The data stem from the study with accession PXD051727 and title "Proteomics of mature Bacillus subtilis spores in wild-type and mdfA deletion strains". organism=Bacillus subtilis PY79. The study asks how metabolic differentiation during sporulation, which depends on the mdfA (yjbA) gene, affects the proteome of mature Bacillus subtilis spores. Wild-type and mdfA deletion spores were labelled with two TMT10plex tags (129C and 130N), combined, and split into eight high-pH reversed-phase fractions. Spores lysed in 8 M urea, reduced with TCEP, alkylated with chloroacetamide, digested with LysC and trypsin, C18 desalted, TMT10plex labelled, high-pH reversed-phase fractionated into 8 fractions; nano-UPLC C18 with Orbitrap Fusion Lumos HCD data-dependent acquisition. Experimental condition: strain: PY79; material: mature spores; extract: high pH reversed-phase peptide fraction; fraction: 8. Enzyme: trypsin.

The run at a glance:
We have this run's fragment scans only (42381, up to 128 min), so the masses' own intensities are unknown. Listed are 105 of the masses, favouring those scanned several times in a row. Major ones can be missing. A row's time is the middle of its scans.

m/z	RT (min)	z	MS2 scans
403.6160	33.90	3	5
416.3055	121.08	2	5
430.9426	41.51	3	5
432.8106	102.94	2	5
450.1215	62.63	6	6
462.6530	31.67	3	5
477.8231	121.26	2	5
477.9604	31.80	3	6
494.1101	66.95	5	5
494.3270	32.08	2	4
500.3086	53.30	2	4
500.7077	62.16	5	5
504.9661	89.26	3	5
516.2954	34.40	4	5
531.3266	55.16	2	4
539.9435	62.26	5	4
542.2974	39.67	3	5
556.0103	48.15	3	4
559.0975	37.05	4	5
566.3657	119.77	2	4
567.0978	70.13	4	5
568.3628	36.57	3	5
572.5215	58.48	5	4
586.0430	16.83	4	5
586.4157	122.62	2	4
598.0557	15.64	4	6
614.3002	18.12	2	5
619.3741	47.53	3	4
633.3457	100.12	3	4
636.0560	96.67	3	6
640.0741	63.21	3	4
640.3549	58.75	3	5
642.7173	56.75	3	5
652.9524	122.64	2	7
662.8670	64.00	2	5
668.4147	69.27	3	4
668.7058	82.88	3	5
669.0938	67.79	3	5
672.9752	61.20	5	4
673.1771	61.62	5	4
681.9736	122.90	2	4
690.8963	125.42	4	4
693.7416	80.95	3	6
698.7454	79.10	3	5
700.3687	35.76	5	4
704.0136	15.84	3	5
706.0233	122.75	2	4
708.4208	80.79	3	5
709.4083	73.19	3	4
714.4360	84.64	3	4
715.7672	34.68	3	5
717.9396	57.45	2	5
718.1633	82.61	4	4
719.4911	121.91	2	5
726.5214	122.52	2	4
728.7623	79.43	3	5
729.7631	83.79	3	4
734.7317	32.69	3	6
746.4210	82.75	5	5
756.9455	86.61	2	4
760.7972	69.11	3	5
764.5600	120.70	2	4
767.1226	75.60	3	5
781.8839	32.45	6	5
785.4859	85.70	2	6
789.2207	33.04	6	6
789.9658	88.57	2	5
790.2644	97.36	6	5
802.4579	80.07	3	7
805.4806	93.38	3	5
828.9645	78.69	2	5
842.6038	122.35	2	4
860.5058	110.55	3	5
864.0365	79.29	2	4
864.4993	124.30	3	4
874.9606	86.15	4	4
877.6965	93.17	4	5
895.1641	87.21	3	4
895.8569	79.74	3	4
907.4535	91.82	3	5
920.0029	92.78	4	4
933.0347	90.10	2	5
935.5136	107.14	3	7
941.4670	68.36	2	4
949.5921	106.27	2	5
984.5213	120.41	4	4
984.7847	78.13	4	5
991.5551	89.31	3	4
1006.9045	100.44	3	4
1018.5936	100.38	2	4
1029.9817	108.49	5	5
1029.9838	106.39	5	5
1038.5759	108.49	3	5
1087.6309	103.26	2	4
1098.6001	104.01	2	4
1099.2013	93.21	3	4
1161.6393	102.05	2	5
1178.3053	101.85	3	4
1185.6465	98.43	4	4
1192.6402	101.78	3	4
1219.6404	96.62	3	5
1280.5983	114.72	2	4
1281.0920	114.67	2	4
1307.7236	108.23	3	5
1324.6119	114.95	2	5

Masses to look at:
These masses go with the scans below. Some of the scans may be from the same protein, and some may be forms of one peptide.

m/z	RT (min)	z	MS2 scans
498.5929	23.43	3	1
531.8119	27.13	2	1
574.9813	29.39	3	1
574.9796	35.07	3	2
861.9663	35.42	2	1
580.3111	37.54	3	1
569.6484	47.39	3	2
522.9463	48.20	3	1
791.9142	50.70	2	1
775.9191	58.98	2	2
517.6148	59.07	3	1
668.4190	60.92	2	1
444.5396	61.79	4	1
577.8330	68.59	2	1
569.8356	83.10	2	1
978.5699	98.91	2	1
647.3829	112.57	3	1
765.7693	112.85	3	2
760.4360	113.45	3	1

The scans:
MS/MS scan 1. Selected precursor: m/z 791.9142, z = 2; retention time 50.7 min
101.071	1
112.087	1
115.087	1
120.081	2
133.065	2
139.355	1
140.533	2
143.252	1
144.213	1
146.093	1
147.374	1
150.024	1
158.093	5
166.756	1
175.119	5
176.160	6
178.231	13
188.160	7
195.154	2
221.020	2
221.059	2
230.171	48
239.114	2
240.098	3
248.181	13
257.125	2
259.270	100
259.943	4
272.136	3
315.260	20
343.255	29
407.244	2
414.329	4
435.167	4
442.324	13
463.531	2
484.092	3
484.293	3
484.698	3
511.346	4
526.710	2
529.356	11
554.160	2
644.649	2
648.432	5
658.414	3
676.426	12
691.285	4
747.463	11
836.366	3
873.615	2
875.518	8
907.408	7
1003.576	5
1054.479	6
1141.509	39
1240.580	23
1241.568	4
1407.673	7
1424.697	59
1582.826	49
What it could be:
* [TMT6plex]-LVSFAQQQM[Dioxidation]GGR - 90%
Interpreted peaks: 101.071 = imm Q, 112.087 = imm R-NH3, 120.081 = imm F, 158.093 = y1-NH3, 175.119 = y1, 230.171 = intact tag, 272.136 = y3-NH3, 315.260 = a1, 343.255 = b1, 414.329 = a2, 435.167 = y4-NH3, 442.324 = b2, 511.346 = b3-H2O, 529.356 = b3, 648.432 = a4, 658.414 = b4-H2O, 676.426 = b4, 691.285 = y6-NH3, 747.463 = b5, 836.366 = y7, 875.518 = b6, 907.408 = y8, 1003.576 = b7, 1054.479 = y9, 1141.509 = y10, 1240.580 = y11, 1582.826 = parent

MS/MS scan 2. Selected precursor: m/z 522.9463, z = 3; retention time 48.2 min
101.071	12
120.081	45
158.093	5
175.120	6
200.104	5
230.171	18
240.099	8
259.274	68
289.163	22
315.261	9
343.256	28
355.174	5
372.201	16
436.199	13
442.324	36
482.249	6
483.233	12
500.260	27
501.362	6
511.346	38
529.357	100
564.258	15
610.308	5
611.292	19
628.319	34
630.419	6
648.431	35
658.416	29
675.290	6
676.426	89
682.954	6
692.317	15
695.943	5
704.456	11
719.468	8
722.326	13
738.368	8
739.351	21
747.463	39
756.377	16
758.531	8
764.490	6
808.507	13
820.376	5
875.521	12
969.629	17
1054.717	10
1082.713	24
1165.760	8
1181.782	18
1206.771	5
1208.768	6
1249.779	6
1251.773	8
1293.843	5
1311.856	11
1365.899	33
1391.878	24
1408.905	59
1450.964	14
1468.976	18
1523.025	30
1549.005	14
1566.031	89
Against scan 1, the neutral mass is about 16.00 Da lighter. Recurring here: scan 1's b1, b2, b3, b4, b5, b6 and y1. Moved by the same mass: scan 1's y7 to 820.376.
What it could be:
* [TMT6plex]-LVSFAQQQM[Oxidation]GGR - 99%
Interpreted peaks: 101.071 = imm Q, 120.081 = imm F, 158.093 = y1-NH3, 175.120 = y1, 230.171 = intact tag, 289.163 = y3, 315.261 = a1, 343.256 = b1, 372.201 = y4-CH4SO, 436.199 = y4, 442.324 = b2, 500.260 = y5-CH4SO, 501.362 = a3, 511.346 = b3-H2O, 529.357 = b3, 564.258 = y5, 628.319 = y6-CH4SO, 648.431 = a4, 658.416 = b4-H2O, 675.290 = y6-NH3, 676.426 = b4, 692.317 = y6, 719.468 = a5, 747.463 = b5, 756.377 = y7-CH4SO, 820.376 = y7, 875.521 = b6

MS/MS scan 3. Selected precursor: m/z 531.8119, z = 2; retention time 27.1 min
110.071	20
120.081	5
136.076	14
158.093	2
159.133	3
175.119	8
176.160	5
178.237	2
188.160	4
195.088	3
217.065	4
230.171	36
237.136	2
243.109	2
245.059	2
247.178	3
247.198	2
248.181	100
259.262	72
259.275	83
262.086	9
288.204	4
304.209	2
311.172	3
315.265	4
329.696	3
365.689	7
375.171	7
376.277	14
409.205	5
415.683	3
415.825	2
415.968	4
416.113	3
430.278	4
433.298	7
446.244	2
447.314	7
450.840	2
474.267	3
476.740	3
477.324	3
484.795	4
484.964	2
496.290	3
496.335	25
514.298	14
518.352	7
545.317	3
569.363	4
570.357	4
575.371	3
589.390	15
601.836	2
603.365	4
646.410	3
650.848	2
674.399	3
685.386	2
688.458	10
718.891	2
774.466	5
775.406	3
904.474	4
What it could be: none found

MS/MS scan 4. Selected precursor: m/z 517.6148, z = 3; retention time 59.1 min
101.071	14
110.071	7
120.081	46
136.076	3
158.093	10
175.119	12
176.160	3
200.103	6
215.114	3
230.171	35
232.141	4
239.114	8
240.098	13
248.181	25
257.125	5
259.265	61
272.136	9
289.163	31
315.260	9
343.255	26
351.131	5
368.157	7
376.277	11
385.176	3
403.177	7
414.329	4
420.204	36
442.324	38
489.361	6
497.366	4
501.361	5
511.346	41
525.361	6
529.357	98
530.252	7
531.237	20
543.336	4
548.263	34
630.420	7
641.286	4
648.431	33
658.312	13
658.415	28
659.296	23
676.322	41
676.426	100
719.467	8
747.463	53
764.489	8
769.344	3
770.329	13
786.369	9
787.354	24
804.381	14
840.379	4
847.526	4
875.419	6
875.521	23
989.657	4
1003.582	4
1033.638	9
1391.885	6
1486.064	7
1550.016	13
Compared with scan 2, the neutral mass is about 15.99 Da lighter. The peaks in common include scan 2's b1, b2, b3, b4, b5, b6, y1 and y3. Moved by the same mass: scan 2's y4 to 420.204, y5 to 548.263, y6 to 676.322, y7 to 804.381.
What it could be:
* [TMT6plex]-LVSFAQQQMGGR - 99%
Interpreted peaks: 101.071 = imm Q, 120.081 = imm F, 158.093 = y1-NH3, 175.119 = y1, 200.103 = int. AQ, 215.114 = y2-NH3, 230.171 = intact tag, 232.141 = y2, 257.125 = int. QQ, 272.136 = y3-NH3, 289.163 = y3, 315.260 = a1, 343.255 = b1, 403.177 = y4-NH3, 414.329 = a2, 420.204 = y4, 442.324 = b2, 501.361 = a3, 511.346 = b3-H2O, 529.357 = b3, 531.237 = y5-NH3, 548.263 = y5, 648.431 = a4, 658.415 = b4-H2O, 659.296 = y6-NH3, 676.322 = y6, 676.426 = b4, 719.467 = a5, 747.463 = b5, 787.354 = y7-NH3, 804.381 = y7, 847.526 = a6, 875.419 = y8, 875.521 = b6, 1003.582 = b7

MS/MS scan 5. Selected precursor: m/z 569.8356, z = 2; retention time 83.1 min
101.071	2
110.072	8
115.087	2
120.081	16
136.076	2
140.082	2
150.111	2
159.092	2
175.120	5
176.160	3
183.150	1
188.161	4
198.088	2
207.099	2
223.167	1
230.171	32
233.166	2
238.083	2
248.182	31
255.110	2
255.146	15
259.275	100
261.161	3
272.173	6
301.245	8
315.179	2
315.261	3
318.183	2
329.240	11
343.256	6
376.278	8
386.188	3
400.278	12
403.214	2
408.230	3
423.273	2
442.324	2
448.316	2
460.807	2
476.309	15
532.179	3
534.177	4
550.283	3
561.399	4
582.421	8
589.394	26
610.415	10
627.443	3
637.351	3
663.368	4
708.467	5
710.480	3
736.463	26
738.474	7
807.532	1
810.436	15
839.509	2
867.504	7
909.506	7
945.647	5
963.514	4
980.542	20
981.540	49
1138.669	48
What it could be:
* [TMT6plex]-VFIFMPR - 99%
Interpreted peaks: 120.081 = imm F, 175.120 = y1, 230.171 = intact tag, 255.146 = y2-NH3, 272.173 = y2, 301.245 = a1, 329.240 = b1, 386.188 = y3-NH3, 403.214 = y3, 408.230 = int. FIF, 448.316 = a2, 476.309 = b2, 550.283 = y4, 561.399 = a3, 589.394 = b3, 663.368 = y5, 708.467 = a4, 736.463 = b4, 810.436 = y6, 839.509 = a5, 867.504 = b5, 1138.669 = parent

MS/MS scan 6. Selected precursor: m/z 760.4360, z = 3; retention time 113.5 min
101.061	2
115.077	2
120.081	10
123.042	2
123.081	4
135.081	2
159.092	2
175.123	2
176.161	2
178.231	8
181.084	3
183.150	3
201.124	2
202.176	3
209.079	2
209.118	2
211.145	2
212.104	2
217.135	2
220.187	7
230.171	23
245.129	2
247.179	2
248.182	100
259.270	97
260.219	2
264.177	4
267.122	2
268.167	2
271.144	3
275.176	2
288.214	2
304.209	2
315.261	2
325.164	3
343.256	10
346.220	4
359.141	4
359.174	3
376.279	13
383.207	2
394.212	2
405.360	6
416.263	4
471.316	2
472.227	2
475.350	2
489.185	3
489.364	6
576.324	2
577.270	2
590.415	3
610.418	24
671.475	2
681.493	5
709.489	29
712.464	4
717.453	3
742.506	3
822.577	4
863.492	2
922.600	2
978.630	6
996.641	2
What it could be:
* [TMT6plex]-IGAIAGPLFEAFMEGAVK[TMT6plex] - 90%
Interpreted peaks: 120.081 = imm F, 230.171 = intact tag, 315.261 = a1, 343.256 = b1, 376.279 = y1, 471.316 = b3, 475.350 = y2, 712.464 = b6, 863.492 = y6, 922.600 = b8

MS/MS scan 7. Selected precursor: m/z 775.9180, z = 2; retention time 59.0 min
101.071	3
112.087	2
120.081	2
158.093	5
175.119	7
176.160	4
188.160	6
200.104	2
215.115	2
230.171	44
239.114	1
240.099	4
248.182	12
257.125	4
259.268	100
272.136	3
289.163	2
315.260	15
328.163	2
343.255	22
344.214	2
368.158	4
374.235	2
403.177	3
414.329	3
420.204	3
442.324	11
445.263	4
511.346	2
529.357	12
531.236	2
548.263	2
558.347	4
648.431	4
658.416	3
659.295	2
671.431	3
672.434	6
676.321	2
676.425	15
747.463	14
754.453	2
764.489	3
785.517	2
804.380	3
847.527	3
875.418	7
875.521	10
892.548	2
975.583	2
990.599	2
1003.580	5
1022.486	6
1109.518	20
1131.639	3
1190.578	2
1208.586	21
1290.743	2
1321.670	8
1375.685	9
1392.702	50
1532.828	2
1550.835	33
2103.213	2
The same neutral mass as scan 4, in a different charge state and at about the same time. Shared peaks include scan 4's b7, y1, y3, y4, y5, y6, y7 and y8.
What it could be:
* [TMT6plex]-LVSFAQQQMGGR - 99%
Interpreted peaks: 101.071 = imm Q, 112.087 = imm R-NH3, 120.081 = imm F, 158.093 = y1-NH3, 175.119 = y1, 215.115 = y2-NH3, 230.171 = intact tag, 272.136 = y3-NH3, 289.163 = y3, 315.260 = a1, 328.163 = int. AQQ, 343.255 = b1, 403.177 = y4-NH3, 414.329 = a2, 420.204 = y4, 442.324 = b2, 511.346 = b3-H2O, 529.357 = b3, 531.236 = y5-NH3, 548.263 = y5, 648.431 = a4, 658.416 = b4-H2O, 659.295 = y6-NH3, 676.321 = y6, 676.425 = b4, 747.463 = b5, 804.380 = y7, 847.527 = a6, 875.418 = y8, 875.521 = b6, 975.583 = a7, 1003.580 = b7, 1022.486 = y9, 1109.518 = y10, 1131.639 = b8, 1190.578 = y11-H2O, 1208.586 = y11, 1550.835 = parent

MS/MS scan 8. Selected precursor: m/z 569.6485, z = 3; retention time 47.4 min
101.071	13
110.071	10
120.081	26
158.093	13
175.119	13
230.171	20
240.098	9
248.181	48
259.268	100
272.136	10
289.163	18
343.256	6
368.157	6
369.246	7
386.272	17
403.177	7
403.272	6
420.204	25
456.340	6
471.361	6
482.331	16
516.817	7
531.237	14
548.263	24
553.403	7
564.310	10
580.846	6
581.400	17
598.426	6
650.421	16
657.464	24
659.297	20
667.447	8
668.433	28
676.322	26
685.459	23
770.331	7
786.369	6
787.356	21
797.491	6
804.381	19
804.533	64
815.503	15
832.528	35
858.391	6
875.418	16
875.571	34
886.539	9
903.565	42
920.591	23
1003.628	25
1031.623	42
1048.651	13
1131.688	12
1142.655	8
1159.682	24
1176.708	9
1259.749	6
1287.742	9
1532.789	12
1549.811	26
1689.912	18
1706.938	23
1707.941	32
Against scan 4, the neutral mass is about 156.10 Da heavier. Shared peaks include scan 4's y1, y3, y4, y5, y6, y7 and y8. Moved by the same mass: scan 4's b2 to 598.426 (b3 here), b3 to 685.459 (b4 here), b4 to 832.528 (b5 here), b5 to 903.565 (b6 here), b6 to 1031.623 (b7 here).
What it could be:
* [TMT6plex]-RLVSFAQQQMGGR - 99%
Interpreted peaks: 101.071 = imm Q, 120.081 = imm F, 158.093 = y1-NH3, 175.119 = y1, 230.171 = intact tag, 272.136 = y3-NH3, 289.163 = y3, 386.272 = b1, 403.177 = y4-NH3, 420.204 = y4, 471.361 = a2, 482.331 = b2-NH3, 531.237 = y5-NH3, 548.263 = y5, 581.400 = b3-NH3, 598.426 = b3, 657.464 = a4, 659.297 = y6-NH3, 667.447 = b4-H2O, 668.433 = b4-NH3, 676.322 = y6, 685.459 = b4, 787.356 = y7-NH3, 804.381 = y7, 804.533 = a5, 815.503 = b5-NH3, 832.528 = b5, 858.391 = y8-NH3, 875.418 = y8, 875.571 = a6, 886.539 = b6-NH3, 903.565 = b6, 1003.628 = a7, 1031.623 = b7, 1131.688 = a8, 1142.655 = b8-NH3, 1159.682 = b8, 1259.749 = a9, 1287.742 = b9, 1706.938 = parent, 1707.941 = parent iso1

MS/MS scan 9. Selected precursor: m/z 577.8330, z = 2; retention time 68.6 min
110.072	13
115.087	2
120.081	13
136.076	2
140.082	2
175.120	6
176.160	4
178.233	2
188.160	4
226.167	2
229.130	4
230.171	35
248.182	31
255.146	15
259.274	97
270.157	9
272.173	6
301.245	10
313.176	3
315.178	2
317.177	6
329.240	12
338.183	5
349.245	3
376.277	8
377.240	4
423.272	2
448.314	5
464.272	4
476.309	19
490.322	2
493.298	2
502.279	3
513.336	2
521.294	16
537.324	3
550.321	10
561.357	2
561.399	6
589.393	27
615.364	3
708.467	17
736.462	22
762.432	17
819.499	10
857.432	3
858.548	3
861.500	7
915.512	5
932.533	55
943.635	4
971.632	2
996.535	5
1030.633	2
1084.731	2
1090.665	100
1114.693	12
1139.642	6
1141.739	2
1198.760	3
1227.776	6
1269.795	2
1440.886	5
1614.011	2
Compared with scan 5, this peptide measures about 15.99 Da heavier. Recurring here: scan 5's b1, b2, b3, b4, y1 and y2.
What it could be:
* [TMT6plex]-VFIFM[Oxidation]PR - 99%
Interpreted peaks: 120.081 = imm F, 175.120 = y1, 230.171 = intact tag, 255.146 = y2-NH3, 272.173 = y2, 301.245 = a1, 329.240 = b1, 448.314 = a2, 476.309 = b2, 502.279 = y4-CH4SO, 561.399 = a3, 589.393 = b3, 615.364 = y5-CH4SO, 708.467 = a4, 736.462 = b4, 762.432 = y6-CH4SO, 819.499 = b5-CH4SO

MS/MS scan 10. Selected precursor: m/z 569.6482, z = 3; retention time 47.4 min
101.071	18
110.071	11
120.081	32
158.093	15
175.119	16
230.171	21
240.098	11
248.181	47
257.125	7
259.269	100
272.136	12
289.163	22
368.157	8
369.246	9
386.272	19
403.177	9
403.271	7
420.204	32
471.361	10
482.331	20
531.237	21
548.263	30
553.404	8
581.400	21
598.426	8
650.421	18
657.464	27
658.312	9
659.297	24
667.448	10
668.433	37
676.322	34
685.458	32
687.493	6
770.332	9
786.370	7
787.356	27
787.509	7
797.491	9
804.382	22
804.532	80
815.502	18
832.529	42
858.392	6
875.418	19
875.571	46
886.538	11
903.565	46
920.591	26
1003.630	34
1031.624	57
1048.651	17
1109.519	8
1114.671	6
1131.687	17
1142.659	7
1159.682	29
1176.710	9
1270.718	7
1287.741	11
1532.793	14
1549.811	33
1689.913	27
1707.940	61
The same precursor as scan 8 and at about the same time. The peaks in common include scan 8's b9, y1, y3, y4, y5, y6, y7 and y8.
What it could be:
* [TMT6plex]-RLVSFAQQQMGGR - 99%
Interpreted peaks: 101.071 = imm Q, 120.081 = imm F, 158.093 = y1-NH3, 175.119 = y1, 230.171 = intact tag, 257.125 = int. QQ, 272.136 = y3-NH3, 289.163 = y3, 386.272 = b1, 403.177 = y4-NH3, 420.204 = y4, 471.361 = a2, 482.331 = b2-NH3, 531.237 = y5-NH3, 548.263 = y5, 581.400 = b3-NH3, 598.426 = b3, 657.464 = a4, 659.297 = y6-NH3, 667.448 = b4-H2O, 668.433 = b4-NH3, 676.322 = y6, 685.458 = b4, 787.356 = y7-NH3, 804.382 = y7, 804.532 = a5, 815.502 = b5-NH3, 832.529 = b5, 858.392 = y8-NH3, 875.418 = y8, 875.571 = a6, 886.538 = b6-NH3, 903.565 = b6, 1003.630 = a7, 1031.624 = b7, 1109.519 = y10, 1131.687 = a8, 1142.659 = b8-NH3, 1159.682 = b8, 1270.718 = b9-NH3, 1287.741 = b9

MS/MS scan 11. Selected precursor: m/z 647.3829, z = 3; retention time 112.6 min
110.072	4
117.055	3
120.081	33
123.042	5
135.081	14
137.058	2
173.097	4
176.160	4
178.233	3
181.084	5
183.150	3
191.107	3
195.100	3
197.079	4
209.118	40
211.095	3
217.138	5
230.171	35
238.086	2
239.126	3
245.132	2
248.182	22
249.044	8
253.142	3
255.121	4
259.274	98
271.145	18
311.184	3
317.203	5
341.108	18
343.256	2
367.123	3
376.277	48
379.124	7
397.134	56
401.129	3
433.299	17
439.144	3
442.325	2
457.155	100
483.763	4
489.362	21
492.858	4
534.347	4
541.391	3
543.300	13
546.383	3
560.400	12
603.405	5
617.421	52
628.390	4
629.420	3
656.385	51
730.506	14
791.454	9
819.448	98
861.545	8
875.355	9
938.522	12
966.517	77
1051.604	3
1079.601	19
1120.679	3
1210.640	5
What it could be:
* [TMT6plex]-SPELYFIMLGAIK[TMT6plex] - 99%
Interpreted peaks: 120.081 = imm F, 217.138 = int. IM-CO, 230.171 = intact tag, 245.132 = int. IM, 317.203 = b1, 376.277 = y1, 489.362 = y2, 543.300 = b3, 560.400 = y3, 617.421 = y4, 628.390 = a4, 656.385 = b4, 730.506 = y5, 791.454 = a5, 819.448 = b5, 861.545 = y6, 938.522 = a6, 966.517 = b6, 1051.604 = a7, 1079.601 = b7, 1210.640 = b8

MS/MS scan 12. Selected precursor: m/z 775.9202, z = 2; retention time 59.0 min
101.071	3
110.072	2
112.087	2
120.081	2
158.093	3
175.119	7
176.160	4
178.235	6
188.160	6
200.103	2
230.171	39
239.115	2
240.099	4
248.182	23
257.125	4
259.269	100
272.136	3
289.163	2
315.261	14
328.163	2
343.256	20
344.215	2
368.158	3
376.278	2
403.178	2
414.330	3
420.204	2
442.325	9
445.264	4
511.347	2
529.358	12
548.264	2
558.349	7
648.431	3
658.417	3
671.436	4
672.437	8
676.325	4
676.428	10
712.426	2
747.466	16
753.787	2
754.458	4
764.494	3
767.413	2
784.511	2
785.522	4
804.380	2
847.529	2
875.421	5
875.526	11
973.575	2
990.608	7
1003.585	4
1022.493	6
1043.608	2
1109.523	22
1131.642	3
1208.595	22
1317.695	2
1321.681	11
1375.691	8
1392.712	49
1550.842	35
The same neutral mass as scan 4, in a different charge state and at about the same time. Recurring here: scan 4's b7, y1, y3, y4, y5, y6, y7 and y8.
What it could be:
* [TMT6plex]-LVSFAQQQMGGR - 99%
Interpreted peaks: 101.071 = imm Q, 112.087 = imm R-NH3, 120.081 = imm F, 158.093 = y1-NH3, 175.119 = y1, 230.171 = intact tag, 272.136 = y3-NH3, 289.163 = y3, 315.261 = a1, 328.163 = int. AQQ, 343.256 = b1, 403.178 = y4-NH3, 414.330 = a2, 420.204 = y4, 442.325 = b2, 511.347 = b3-H2O, 529.358 = b3, 548.264 = y5, 648.431 = a4, 658.417 = b4-H2O, 676.325 = y6, 676.428 = b4, 747.466 = b5, 767.413 = parent-NH3++, 804.380 = y7, 847.529 = a6, 875.421 = y8, 875.526 = b6, 1003.585 = b7, 1022.493 = y9, 1109.523 = y10, 1131.642 = b8, 1208.595 = y11, 1550.842 = parent

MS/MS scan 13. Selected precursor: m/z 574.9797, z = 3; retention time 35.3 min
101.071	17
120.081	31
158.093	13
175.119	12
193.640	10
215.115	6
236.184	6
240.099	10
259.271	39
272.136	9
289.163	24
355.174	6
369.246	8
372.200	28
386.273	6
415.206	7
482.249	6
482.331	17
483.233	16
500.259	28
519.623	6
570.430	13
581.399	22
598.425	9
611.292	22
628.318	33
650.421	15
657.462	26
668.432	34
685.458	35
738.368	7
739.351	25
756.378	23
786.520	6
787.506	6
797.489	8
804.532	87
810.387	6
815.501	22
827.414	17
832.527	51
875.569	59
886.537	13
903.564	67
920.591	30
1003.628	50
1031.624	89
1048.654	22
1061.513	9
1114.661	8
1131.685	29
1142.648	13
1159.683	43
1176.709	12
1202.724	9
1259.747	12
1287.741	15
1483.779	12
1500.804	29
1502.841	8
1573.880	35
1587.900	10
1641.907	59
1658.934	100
Relative to scan 8, this peptide measures about 15.99 Da heavier. The peaks in common include scan 8's b4, b5, b6, b7, b8, b9, y1 and y3.
What it could be:
* [TMT6plex]-RLVSFAQQQM[Oxidation]GGR - 99%
Interpreted peaks: 101.071 = imm Q, 120.081 = imm F, 158.093 = y1-NH3, 175.119 = y1, 193.640 = b1++, 215.115 = y2-NH3, 272.136 = y3-NH3, 289.163 = y3, 372.200 = y4-CH4SO, 386.273 = b1, 482.331 = b2-NH3, 500.259 = y5-CH4SO, 570.430 = a3, 581.399 = b3-NH3, 598.425 = b3, 628.318 = y6-CH4SO, 657.462 = a4, 668.432 = b4-NH3, 685.458 = b4, 756.378 = y7-CH4SO, 804.532 = a5, 815.501 = b5-NH3, 827.414 = y8-CH4SO, 832.527 = b5, 875.569 = a6, 886.537 = b6-NH3, 903.564 = b6, 1003.628 = a7, 1031.624 = b7, 1061.513 = y10-CH4SO, 1131.685 = a8, 1142.648 = b8-NH3, 1159.683 = b8, 1259.747 = a9, 1287.741 = b9

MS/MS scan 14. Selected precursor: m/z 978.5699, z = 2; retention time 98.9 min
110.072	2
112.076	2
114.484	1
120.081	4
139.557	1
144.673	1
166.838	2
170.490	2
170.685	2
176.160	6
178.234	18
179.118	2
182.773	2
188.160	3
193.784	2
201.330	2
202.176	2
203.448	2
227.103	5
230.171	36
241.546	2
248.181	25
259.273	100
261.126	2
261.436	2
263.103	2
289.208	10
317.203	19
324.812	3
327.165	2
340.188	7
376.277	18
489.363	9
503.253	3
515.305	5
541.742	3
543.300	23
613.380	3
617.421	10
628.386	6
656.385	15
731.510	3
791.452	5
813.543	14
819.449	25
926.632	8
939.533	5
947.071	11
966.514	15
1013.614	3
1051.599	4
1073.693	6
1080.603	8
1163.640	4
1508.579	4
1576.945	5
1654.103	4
Compared with scan 11, the neutral mass is about 16.00 Da heavier. Recurring here: that scan's b1, b3, b4, b5, b6, y1, y2 and y4.
What it could be:
* [TMT6plex]-SPELYFIM[Oxidation]LGAIK[TMT6plex] - 99%
Interpreted peaks: 120.081 = imm F, 230.171 = intact tag, 289.208 = a1, 317.203 = b1, 340.188 = int. PEL, 376.277 = y1, 489.363 = y2, 503.253 = int. PELY, 515.305 = a3, 543.300 = b3, 617.421 = y4, 628.386 = a4, 656.385 = b4, 791.452 = a5, 813.543 = y6-CH4SO, 819.449 = b5, 926.632 = y7-CH4SO, 966.514 = b6, 1073.693 = y8-CH4SO

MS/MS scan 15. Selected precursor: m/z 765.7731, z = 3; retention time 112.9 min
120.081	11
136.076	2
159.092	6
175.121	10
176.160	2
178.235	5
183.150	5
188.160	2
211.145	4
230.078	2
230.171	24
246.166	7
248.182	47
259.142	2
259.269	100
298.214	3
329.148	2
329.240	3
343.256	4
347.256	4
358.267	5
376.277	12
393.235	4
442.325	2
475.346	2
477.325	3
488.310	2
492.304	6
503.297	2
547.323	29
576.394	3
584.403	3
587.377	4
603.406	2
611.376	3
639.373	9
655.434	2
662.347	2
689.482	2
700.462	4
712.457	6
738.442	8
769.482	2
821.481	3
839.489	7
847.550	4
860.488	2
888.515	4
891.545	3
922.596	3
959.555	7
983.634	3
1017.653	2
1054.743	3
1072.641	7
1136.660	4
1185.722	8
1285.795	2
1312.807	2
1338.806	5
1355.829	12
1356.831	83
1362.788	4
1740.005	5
Compared with scan 6, the neutral mass is about 16.01 Da heavier. Recurring here: scan 6's b1, b6, b8, y1 and y2.
What it could be:
* [TMT6plex]-IGAIAGPLFEAFM[Oxidation]EGAVK[TMT6plex] - 90%
Interpreted peaks: 120.081 = imm F, 230.171 = intact tag, 343.256 = b1, 358.267 = y1-H2O, 376.277 = y1, 475.346 = y2, 584.403 = b4, 603.406 = y4, 655.434 = b5, 712.457 = b6, 922.596 = b8

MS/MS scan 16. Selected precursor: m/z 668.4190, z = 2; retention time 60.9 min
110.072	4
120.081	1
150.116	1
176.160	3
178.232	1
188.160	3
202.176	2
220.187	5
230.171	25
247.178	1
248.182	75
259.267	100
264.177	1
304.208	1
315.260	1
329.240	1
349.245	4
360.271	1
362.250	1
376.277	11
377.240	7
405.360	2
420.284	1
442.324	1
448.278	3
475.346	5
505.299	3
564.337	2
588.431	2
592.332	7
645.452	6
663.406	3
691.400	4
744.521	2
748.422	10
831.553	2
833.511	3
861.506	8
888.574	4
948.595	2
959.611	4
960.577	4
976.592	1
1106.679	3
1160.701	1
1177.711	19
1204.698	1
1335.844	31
What it could be:
* [TMT6plex]-FAGSVGLVK[TMT6plex] - 90%
Interpreted peaks: 120.081 = imm F, 230.171 = intact tag, 349.245 = a1, 376.277 = y1, 377.240 = b1, 420.284 = a2, 448.278 = b2, 475.346 = y2, 505.299 = b3, 564.337 = a4, 588.431 = y3, 592.332 = b4, 645.452 = y4, 663.406 = a5, 691.400 = b5, 744.521 = y5, 748.422 = b6, 831.553 = y6, 833.511 = a7, 861.506 = b7, 888.574 = y7, 959.611 = y8, 960.577 = b8, 1335.844 = parent

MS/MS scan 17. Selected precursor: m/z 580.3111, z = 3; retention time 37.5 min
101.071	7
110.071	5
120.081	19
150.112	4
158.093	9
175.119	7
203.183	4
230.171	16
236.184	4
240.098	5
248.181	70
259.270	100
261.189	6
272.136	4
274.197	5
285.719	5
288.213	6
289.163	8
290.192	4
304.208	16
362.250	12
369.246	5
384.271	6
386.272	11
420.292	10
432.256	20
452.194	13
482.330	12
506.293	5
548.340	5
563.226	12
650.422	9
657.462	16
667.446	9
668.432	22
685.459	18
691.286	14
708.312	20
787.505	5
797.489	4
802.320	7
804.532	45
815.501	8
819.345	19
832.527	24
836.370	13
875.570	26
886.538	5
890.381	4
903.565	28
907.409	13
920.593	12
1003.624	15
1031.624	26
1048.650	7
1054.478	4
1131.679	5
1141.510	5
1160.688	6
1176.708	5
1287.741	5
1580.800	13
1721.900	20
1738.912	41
Compared with scan 8, this peptide measures about 31.99 Da heavier. Recurring here: that scan's b1, b4, b5, b6, b7, b9, y1 and y3. Moved by the same mass: that scan's y4 to 452.194, y6 to 708.312, y7 to 836.370, y8 to 907.409.
What it could be:
* [TMT6plex]-RLVSFAQQQM[Dioxidation]GGR - 90%
Interpreted peaks: 101.071 = imm Q, 120.081 = imm F, 158.093 = y1-NH3, 175.119 = y1, 230.171 = intact tag, 272.136 = y3-NH3, 289.163 = y3, 386.272 = b1, 452.194 = y4, 482.330 = b2-NH3, 563.226 = y5-NH3, 657.462 = a4, 667.446 = b4-H2O, 668.432 = b4-NH3, 685.459 = b4, 691.286 = y6-NH3, 708.312 = y6, 804.532 = a5, 815.501 = b5-NH3, 819.345 = y7-NH3, 832.527 = b5, 836.370 = y7, 875.570 = a6, 886.538 = b6-NH3, 890.381 = y8-NH3, 903.565 = b6, 907.409 = y8, 1003.624 = a7, 1031.624 = b7, 1054.478 = y9, 1141.510 = y10, 1287.741 = b9

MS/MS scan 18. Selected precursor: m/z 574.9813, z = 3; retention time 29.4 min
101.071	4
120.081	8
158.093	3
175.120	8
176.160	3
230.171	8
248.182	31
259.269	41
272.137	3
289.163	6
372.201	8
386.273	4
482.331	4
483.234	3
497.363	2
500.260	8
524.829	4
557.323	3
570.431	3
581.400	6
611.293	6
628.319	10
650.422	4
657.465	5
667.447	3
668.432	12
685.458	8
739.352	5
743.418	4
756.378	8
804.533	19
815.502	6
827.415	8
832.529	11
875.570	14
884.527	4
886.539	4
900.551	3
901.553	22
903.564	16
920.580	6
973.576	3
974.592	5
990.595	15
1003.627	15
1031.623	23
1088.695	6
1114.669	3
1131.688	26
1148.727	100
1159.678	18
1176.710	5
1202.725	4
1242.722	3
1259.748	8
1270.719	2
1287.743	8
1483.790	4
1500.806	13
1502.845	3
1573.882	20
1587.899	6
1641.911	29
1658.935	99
Same precursor as scan 13, but 6 min earlier. Shared peaks include scan 13's b4, b5, b6, b7, b8, b9, y1 and y3.
What it could be:
* [TMT6plex]-RLVSFAQQQM[Oxidation]GGR - 99%
Interpreted peaks: 101.071 = imm Q, 120.081 = imm F, 158.093 = y1-NH3, 175.120 = y1, 230.171 = intact tag, 272.137 = y3-NH3, 289.163 = y3, 372.201 = y4-CH4SO, 386.273 = b1, 482.331 = b2-NH3, 500.260 = y5-CH4SO, 570.431 = a3, 581.400 = b3-NH3, 628.319 = y6-CH4SO, 657.465 = a4, 667.447 = b4-H2O, 668.432 = b4-NH3, 685.458 = b4, 756.378 = y7-CH4SO, 804.533 = a5, 815.502 = b5-NH3, 827.415 = y8-CH4SO, 832.529 = b5, 875.570 = a6, 886.539 = b6-NH3, 903.564 = b6, 1003.627 = a7, 1031.623 = b7, 1131.688 = a8, 1159.678 = b8, 1259.748 = a9, 1270.719 = b9-NH3, 1287.743 = b9

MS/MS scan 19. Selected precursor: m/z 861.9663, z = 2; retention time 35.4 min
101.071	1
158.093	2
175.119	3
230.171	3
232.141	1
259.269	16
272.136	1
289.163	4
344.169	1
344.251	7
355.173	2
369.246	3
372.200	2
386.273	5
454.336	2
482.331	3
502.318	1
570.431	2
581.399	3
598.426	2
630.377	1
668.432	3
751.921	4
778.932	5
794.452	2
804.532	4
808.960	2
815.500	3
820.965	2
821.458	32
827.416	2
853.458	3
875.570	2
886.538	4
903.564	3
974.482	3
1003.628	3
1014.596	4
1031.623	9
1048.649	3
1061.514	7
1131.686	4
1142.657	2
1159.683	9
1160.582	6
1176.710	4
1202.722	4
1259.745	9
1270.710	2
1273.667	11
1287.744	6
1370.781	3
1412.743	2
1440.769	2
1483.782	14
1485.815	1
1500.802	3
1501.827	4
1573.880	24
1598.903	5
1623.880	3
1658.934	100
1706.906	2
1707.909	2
Same neutral mass as scan 13, at another charge and at about the same time. Recurring here: that scan's b1, b3, b6, b7, b8, b9, y1 and y3.
What it could be:
* [TMT6plex]-RLVSFAQQQM[Oxidation]GGR - 99%
Interpreted peaks: 101.071 = imm Q, 158.093 = y1-NH3, 175.119 = y1, 230.171 = intact tag, 232.141 = y2, 272.136 = y3-NH3, 289.163 = y3, 372.200 = y4-CH4SO, 386.273 = b1, 482.331 = b2-NH3, 570.431 = a3, 581.399 = b3-NH3, 598.426 = b3, 668.432 = b4-NH3, 815.500 = b5-NH3, 827.416 = y8-CH4SO, 853.458 = parent-NH3++, 875.570 = a6, 886.538 = b6-NH3, 903.564 = b6, 974.482 = y9-CH4SO, 1003.628 = a7, 1014.596 = b7-NH3, 1031.623 = b7, 1061.514 = y10-CH4SO, 1131.686 = a8, 1142.657 = b8-NH3, 1159.683 = b8, 1160.582 = y11-CH4SO, 1259.745 = a9, 1270.710 = b9-NH3, 1273.667 = y12-CH4SO, 1287.744 = b9, 1370.781 = b10-CH4SO

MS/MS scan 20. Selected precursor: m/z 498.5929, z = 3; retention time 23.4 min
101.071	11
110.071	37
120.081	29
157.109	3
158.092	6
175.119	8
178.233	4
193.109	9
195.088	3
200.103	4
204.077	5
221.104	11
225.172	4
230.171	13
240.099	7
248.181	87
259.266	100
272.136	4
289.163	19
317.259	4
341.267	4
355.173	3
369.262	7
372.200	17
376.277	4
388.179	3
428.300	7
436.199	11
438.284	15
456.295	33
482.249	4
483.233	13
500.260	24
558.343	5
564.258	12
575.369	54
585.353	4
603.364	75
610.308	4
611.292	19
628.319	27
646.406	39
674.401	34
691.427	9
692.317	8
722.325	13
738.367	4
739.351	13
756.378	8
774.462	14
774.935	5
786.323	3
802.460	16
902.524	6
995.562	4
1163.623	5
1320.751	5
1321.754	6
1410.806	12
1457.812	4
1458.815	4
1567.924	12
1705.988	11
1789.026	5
Relative to scan 13, the neutral mass is about 229.16 Da lighter. Shared peaks include scan 13's y1 and y3. Shifted by that mass: that scan's b3 to 369.262, b4 to 456.295, b5 to 603.364, b6 to 674.401, b7 to 802.460.
What it could be:
* RLVSFAQQQM[Oxidation]GGR - 99%
Interpreted peaks: 101.071 = imm Q, 120.081 = imm F, 157.109 = y1-H2O, 158.092 = y1-NH3, 175.119 = y1, 272.136 = y3-NH3, 289.163 = y3, 341.267 = a3, 369.262 = b3, 372.200 = y4-CH4SO, 428.300 = a4, 436.199 = y4, 438.284 = b4-H2O, 456.295 = b4, 500.260 = y5-CH4SO, 564.258 = y5, 575.369 = a5, 585.353 = b5-H2O, 603.364 = b5, 628.319 = y6-CH4SO, 646.406 = a6, 674.401 = b6, 692.317 = y6, 756.378 = y7-CH4SO, 774.462 = a7, 802.460 = b7

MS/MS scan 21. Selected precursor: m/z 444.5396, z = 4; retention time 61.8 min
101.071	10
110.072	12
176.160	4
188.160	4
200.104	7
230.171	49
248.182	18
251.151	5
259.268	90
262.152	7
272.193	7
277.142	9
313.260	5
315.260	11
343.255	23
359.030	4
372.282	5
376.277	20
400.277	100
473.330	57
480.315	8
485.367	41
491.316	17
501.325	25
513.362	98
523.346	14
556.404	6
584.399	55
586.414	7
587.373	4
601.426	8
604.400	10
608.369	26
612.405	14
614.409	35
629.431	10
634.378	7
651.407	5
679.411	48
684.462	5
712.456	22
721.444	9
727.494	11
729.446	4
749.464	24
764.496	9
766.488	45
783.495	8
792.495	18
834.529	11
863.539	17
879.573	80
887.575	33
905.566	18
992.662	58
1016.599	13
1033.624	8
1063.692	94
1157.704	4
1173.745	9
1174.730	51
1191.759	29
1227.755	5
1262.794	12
What it could be:
* [TMT6plex]-LGIAQAILHRPK[TMT6plex] - 99%
Interpreted peaks: 101.071 = imm Q, 110.072 = imm H, 200.104 = int. AQ, 230.171 = intact tag, 251.151 = int. LH, 315.260 = a1, 343.255 = b1, 372.282 = a2, 376.277 = y1, 400.277 = b2, 473.330 = y2, 485.367 = a3, 513.362 = b3, 556.404 = a4, 584.399 = b4, 612.405 = y3-NH3, 629.431 = y3, 684.462 = a5, 712.456 = b5, 749.464 = y4-NH3, 766.488 = y4, 783.495 = b6, 879.573 = y5, 992.662 = y6, 1063.692 = y7, 1174.730 = y8-NH3, 1191.759 = y8, 1262.794 = y9

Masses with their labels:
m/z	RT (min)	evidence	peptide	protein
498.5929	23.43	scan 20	RLVSFAQQQM[Oxidation]GGR	sspB
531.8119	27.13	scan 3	unassigned	-
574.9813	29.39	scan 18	[TMT6plex]-RLVSFAQQQM[Oxidation]GGR	sspB
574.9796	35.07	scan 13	[TMT6plex]-RLVSFAQQQM[Oxidation]GGR	sspB
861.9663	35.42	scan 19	[TMT6plex]-RLVSFAQQQM[Oxidation]GGR	sspB
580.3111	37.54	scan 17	[TMT6plex]-RLVSFAQQQM[Dioxidation]GGR	sspB
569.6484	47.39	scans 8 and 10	[TMT6plex]-RLVSFAQQQMGGR	sspB
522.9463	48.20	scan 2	[TMT6plex]-LVSFAQQQM[Oxidation]GGR	sspB
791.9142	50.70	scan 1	[TMT6plex]-LVSFAQQQM[Dioxidation]GGR	sspB
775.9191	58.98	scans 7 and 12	[TMT6plex]-LVSFAQQQMGGR	sspB
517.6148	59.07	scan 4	[TMT6plex]-LVSFAQQQMGGR	sspB
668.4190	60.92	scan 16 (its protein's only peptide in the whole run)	[TMT6plex]-FAGSVGLVK[TMT6plex]	ybfA (rests on one peptide)
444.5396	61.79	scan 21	[TMT6plex]-LGIAQAILHRPK[TMT6plex]	ydbJ
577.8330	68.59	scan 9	[TMT6plex]-VFIFM[Oxidation]PR	acsA
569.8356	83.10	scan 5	[TMT6plex]-VFIFMPR	acsA
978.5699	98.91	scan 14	[TMT6plex]-SPELYFIM[Oxidation]LGAIK[TMT6plex]	acsA
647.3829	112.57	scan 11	[TMT6plex]-SPELYFIMLGAIK[TMT6plex]	acsA
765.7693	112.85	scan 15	[TMT6plex]-IGAIAGPLFEAFM[Oxidation]EGAVK[TMT6plex]	acsA
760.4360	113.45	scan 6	[TMT6plex]-IGAIAGPLFEAFMEGAVK[TMT6plex]	acsA

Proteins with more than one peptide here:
- Scans 1, 2, 4, 7, 8, 10, 12, 13, 17, 18, 19 and 20: 2 peptides of Small, acid-soluble spore protein B (sspB, P04832). These scans cover residues 53-65 of its 67 residues.
- Scans 5, 6, 9, 11, 14 and 15: 3 peptides of Acetyl-coenzyme A synthetase (acsA, P39062). These scans cover residues 102-139 of its 572 residues.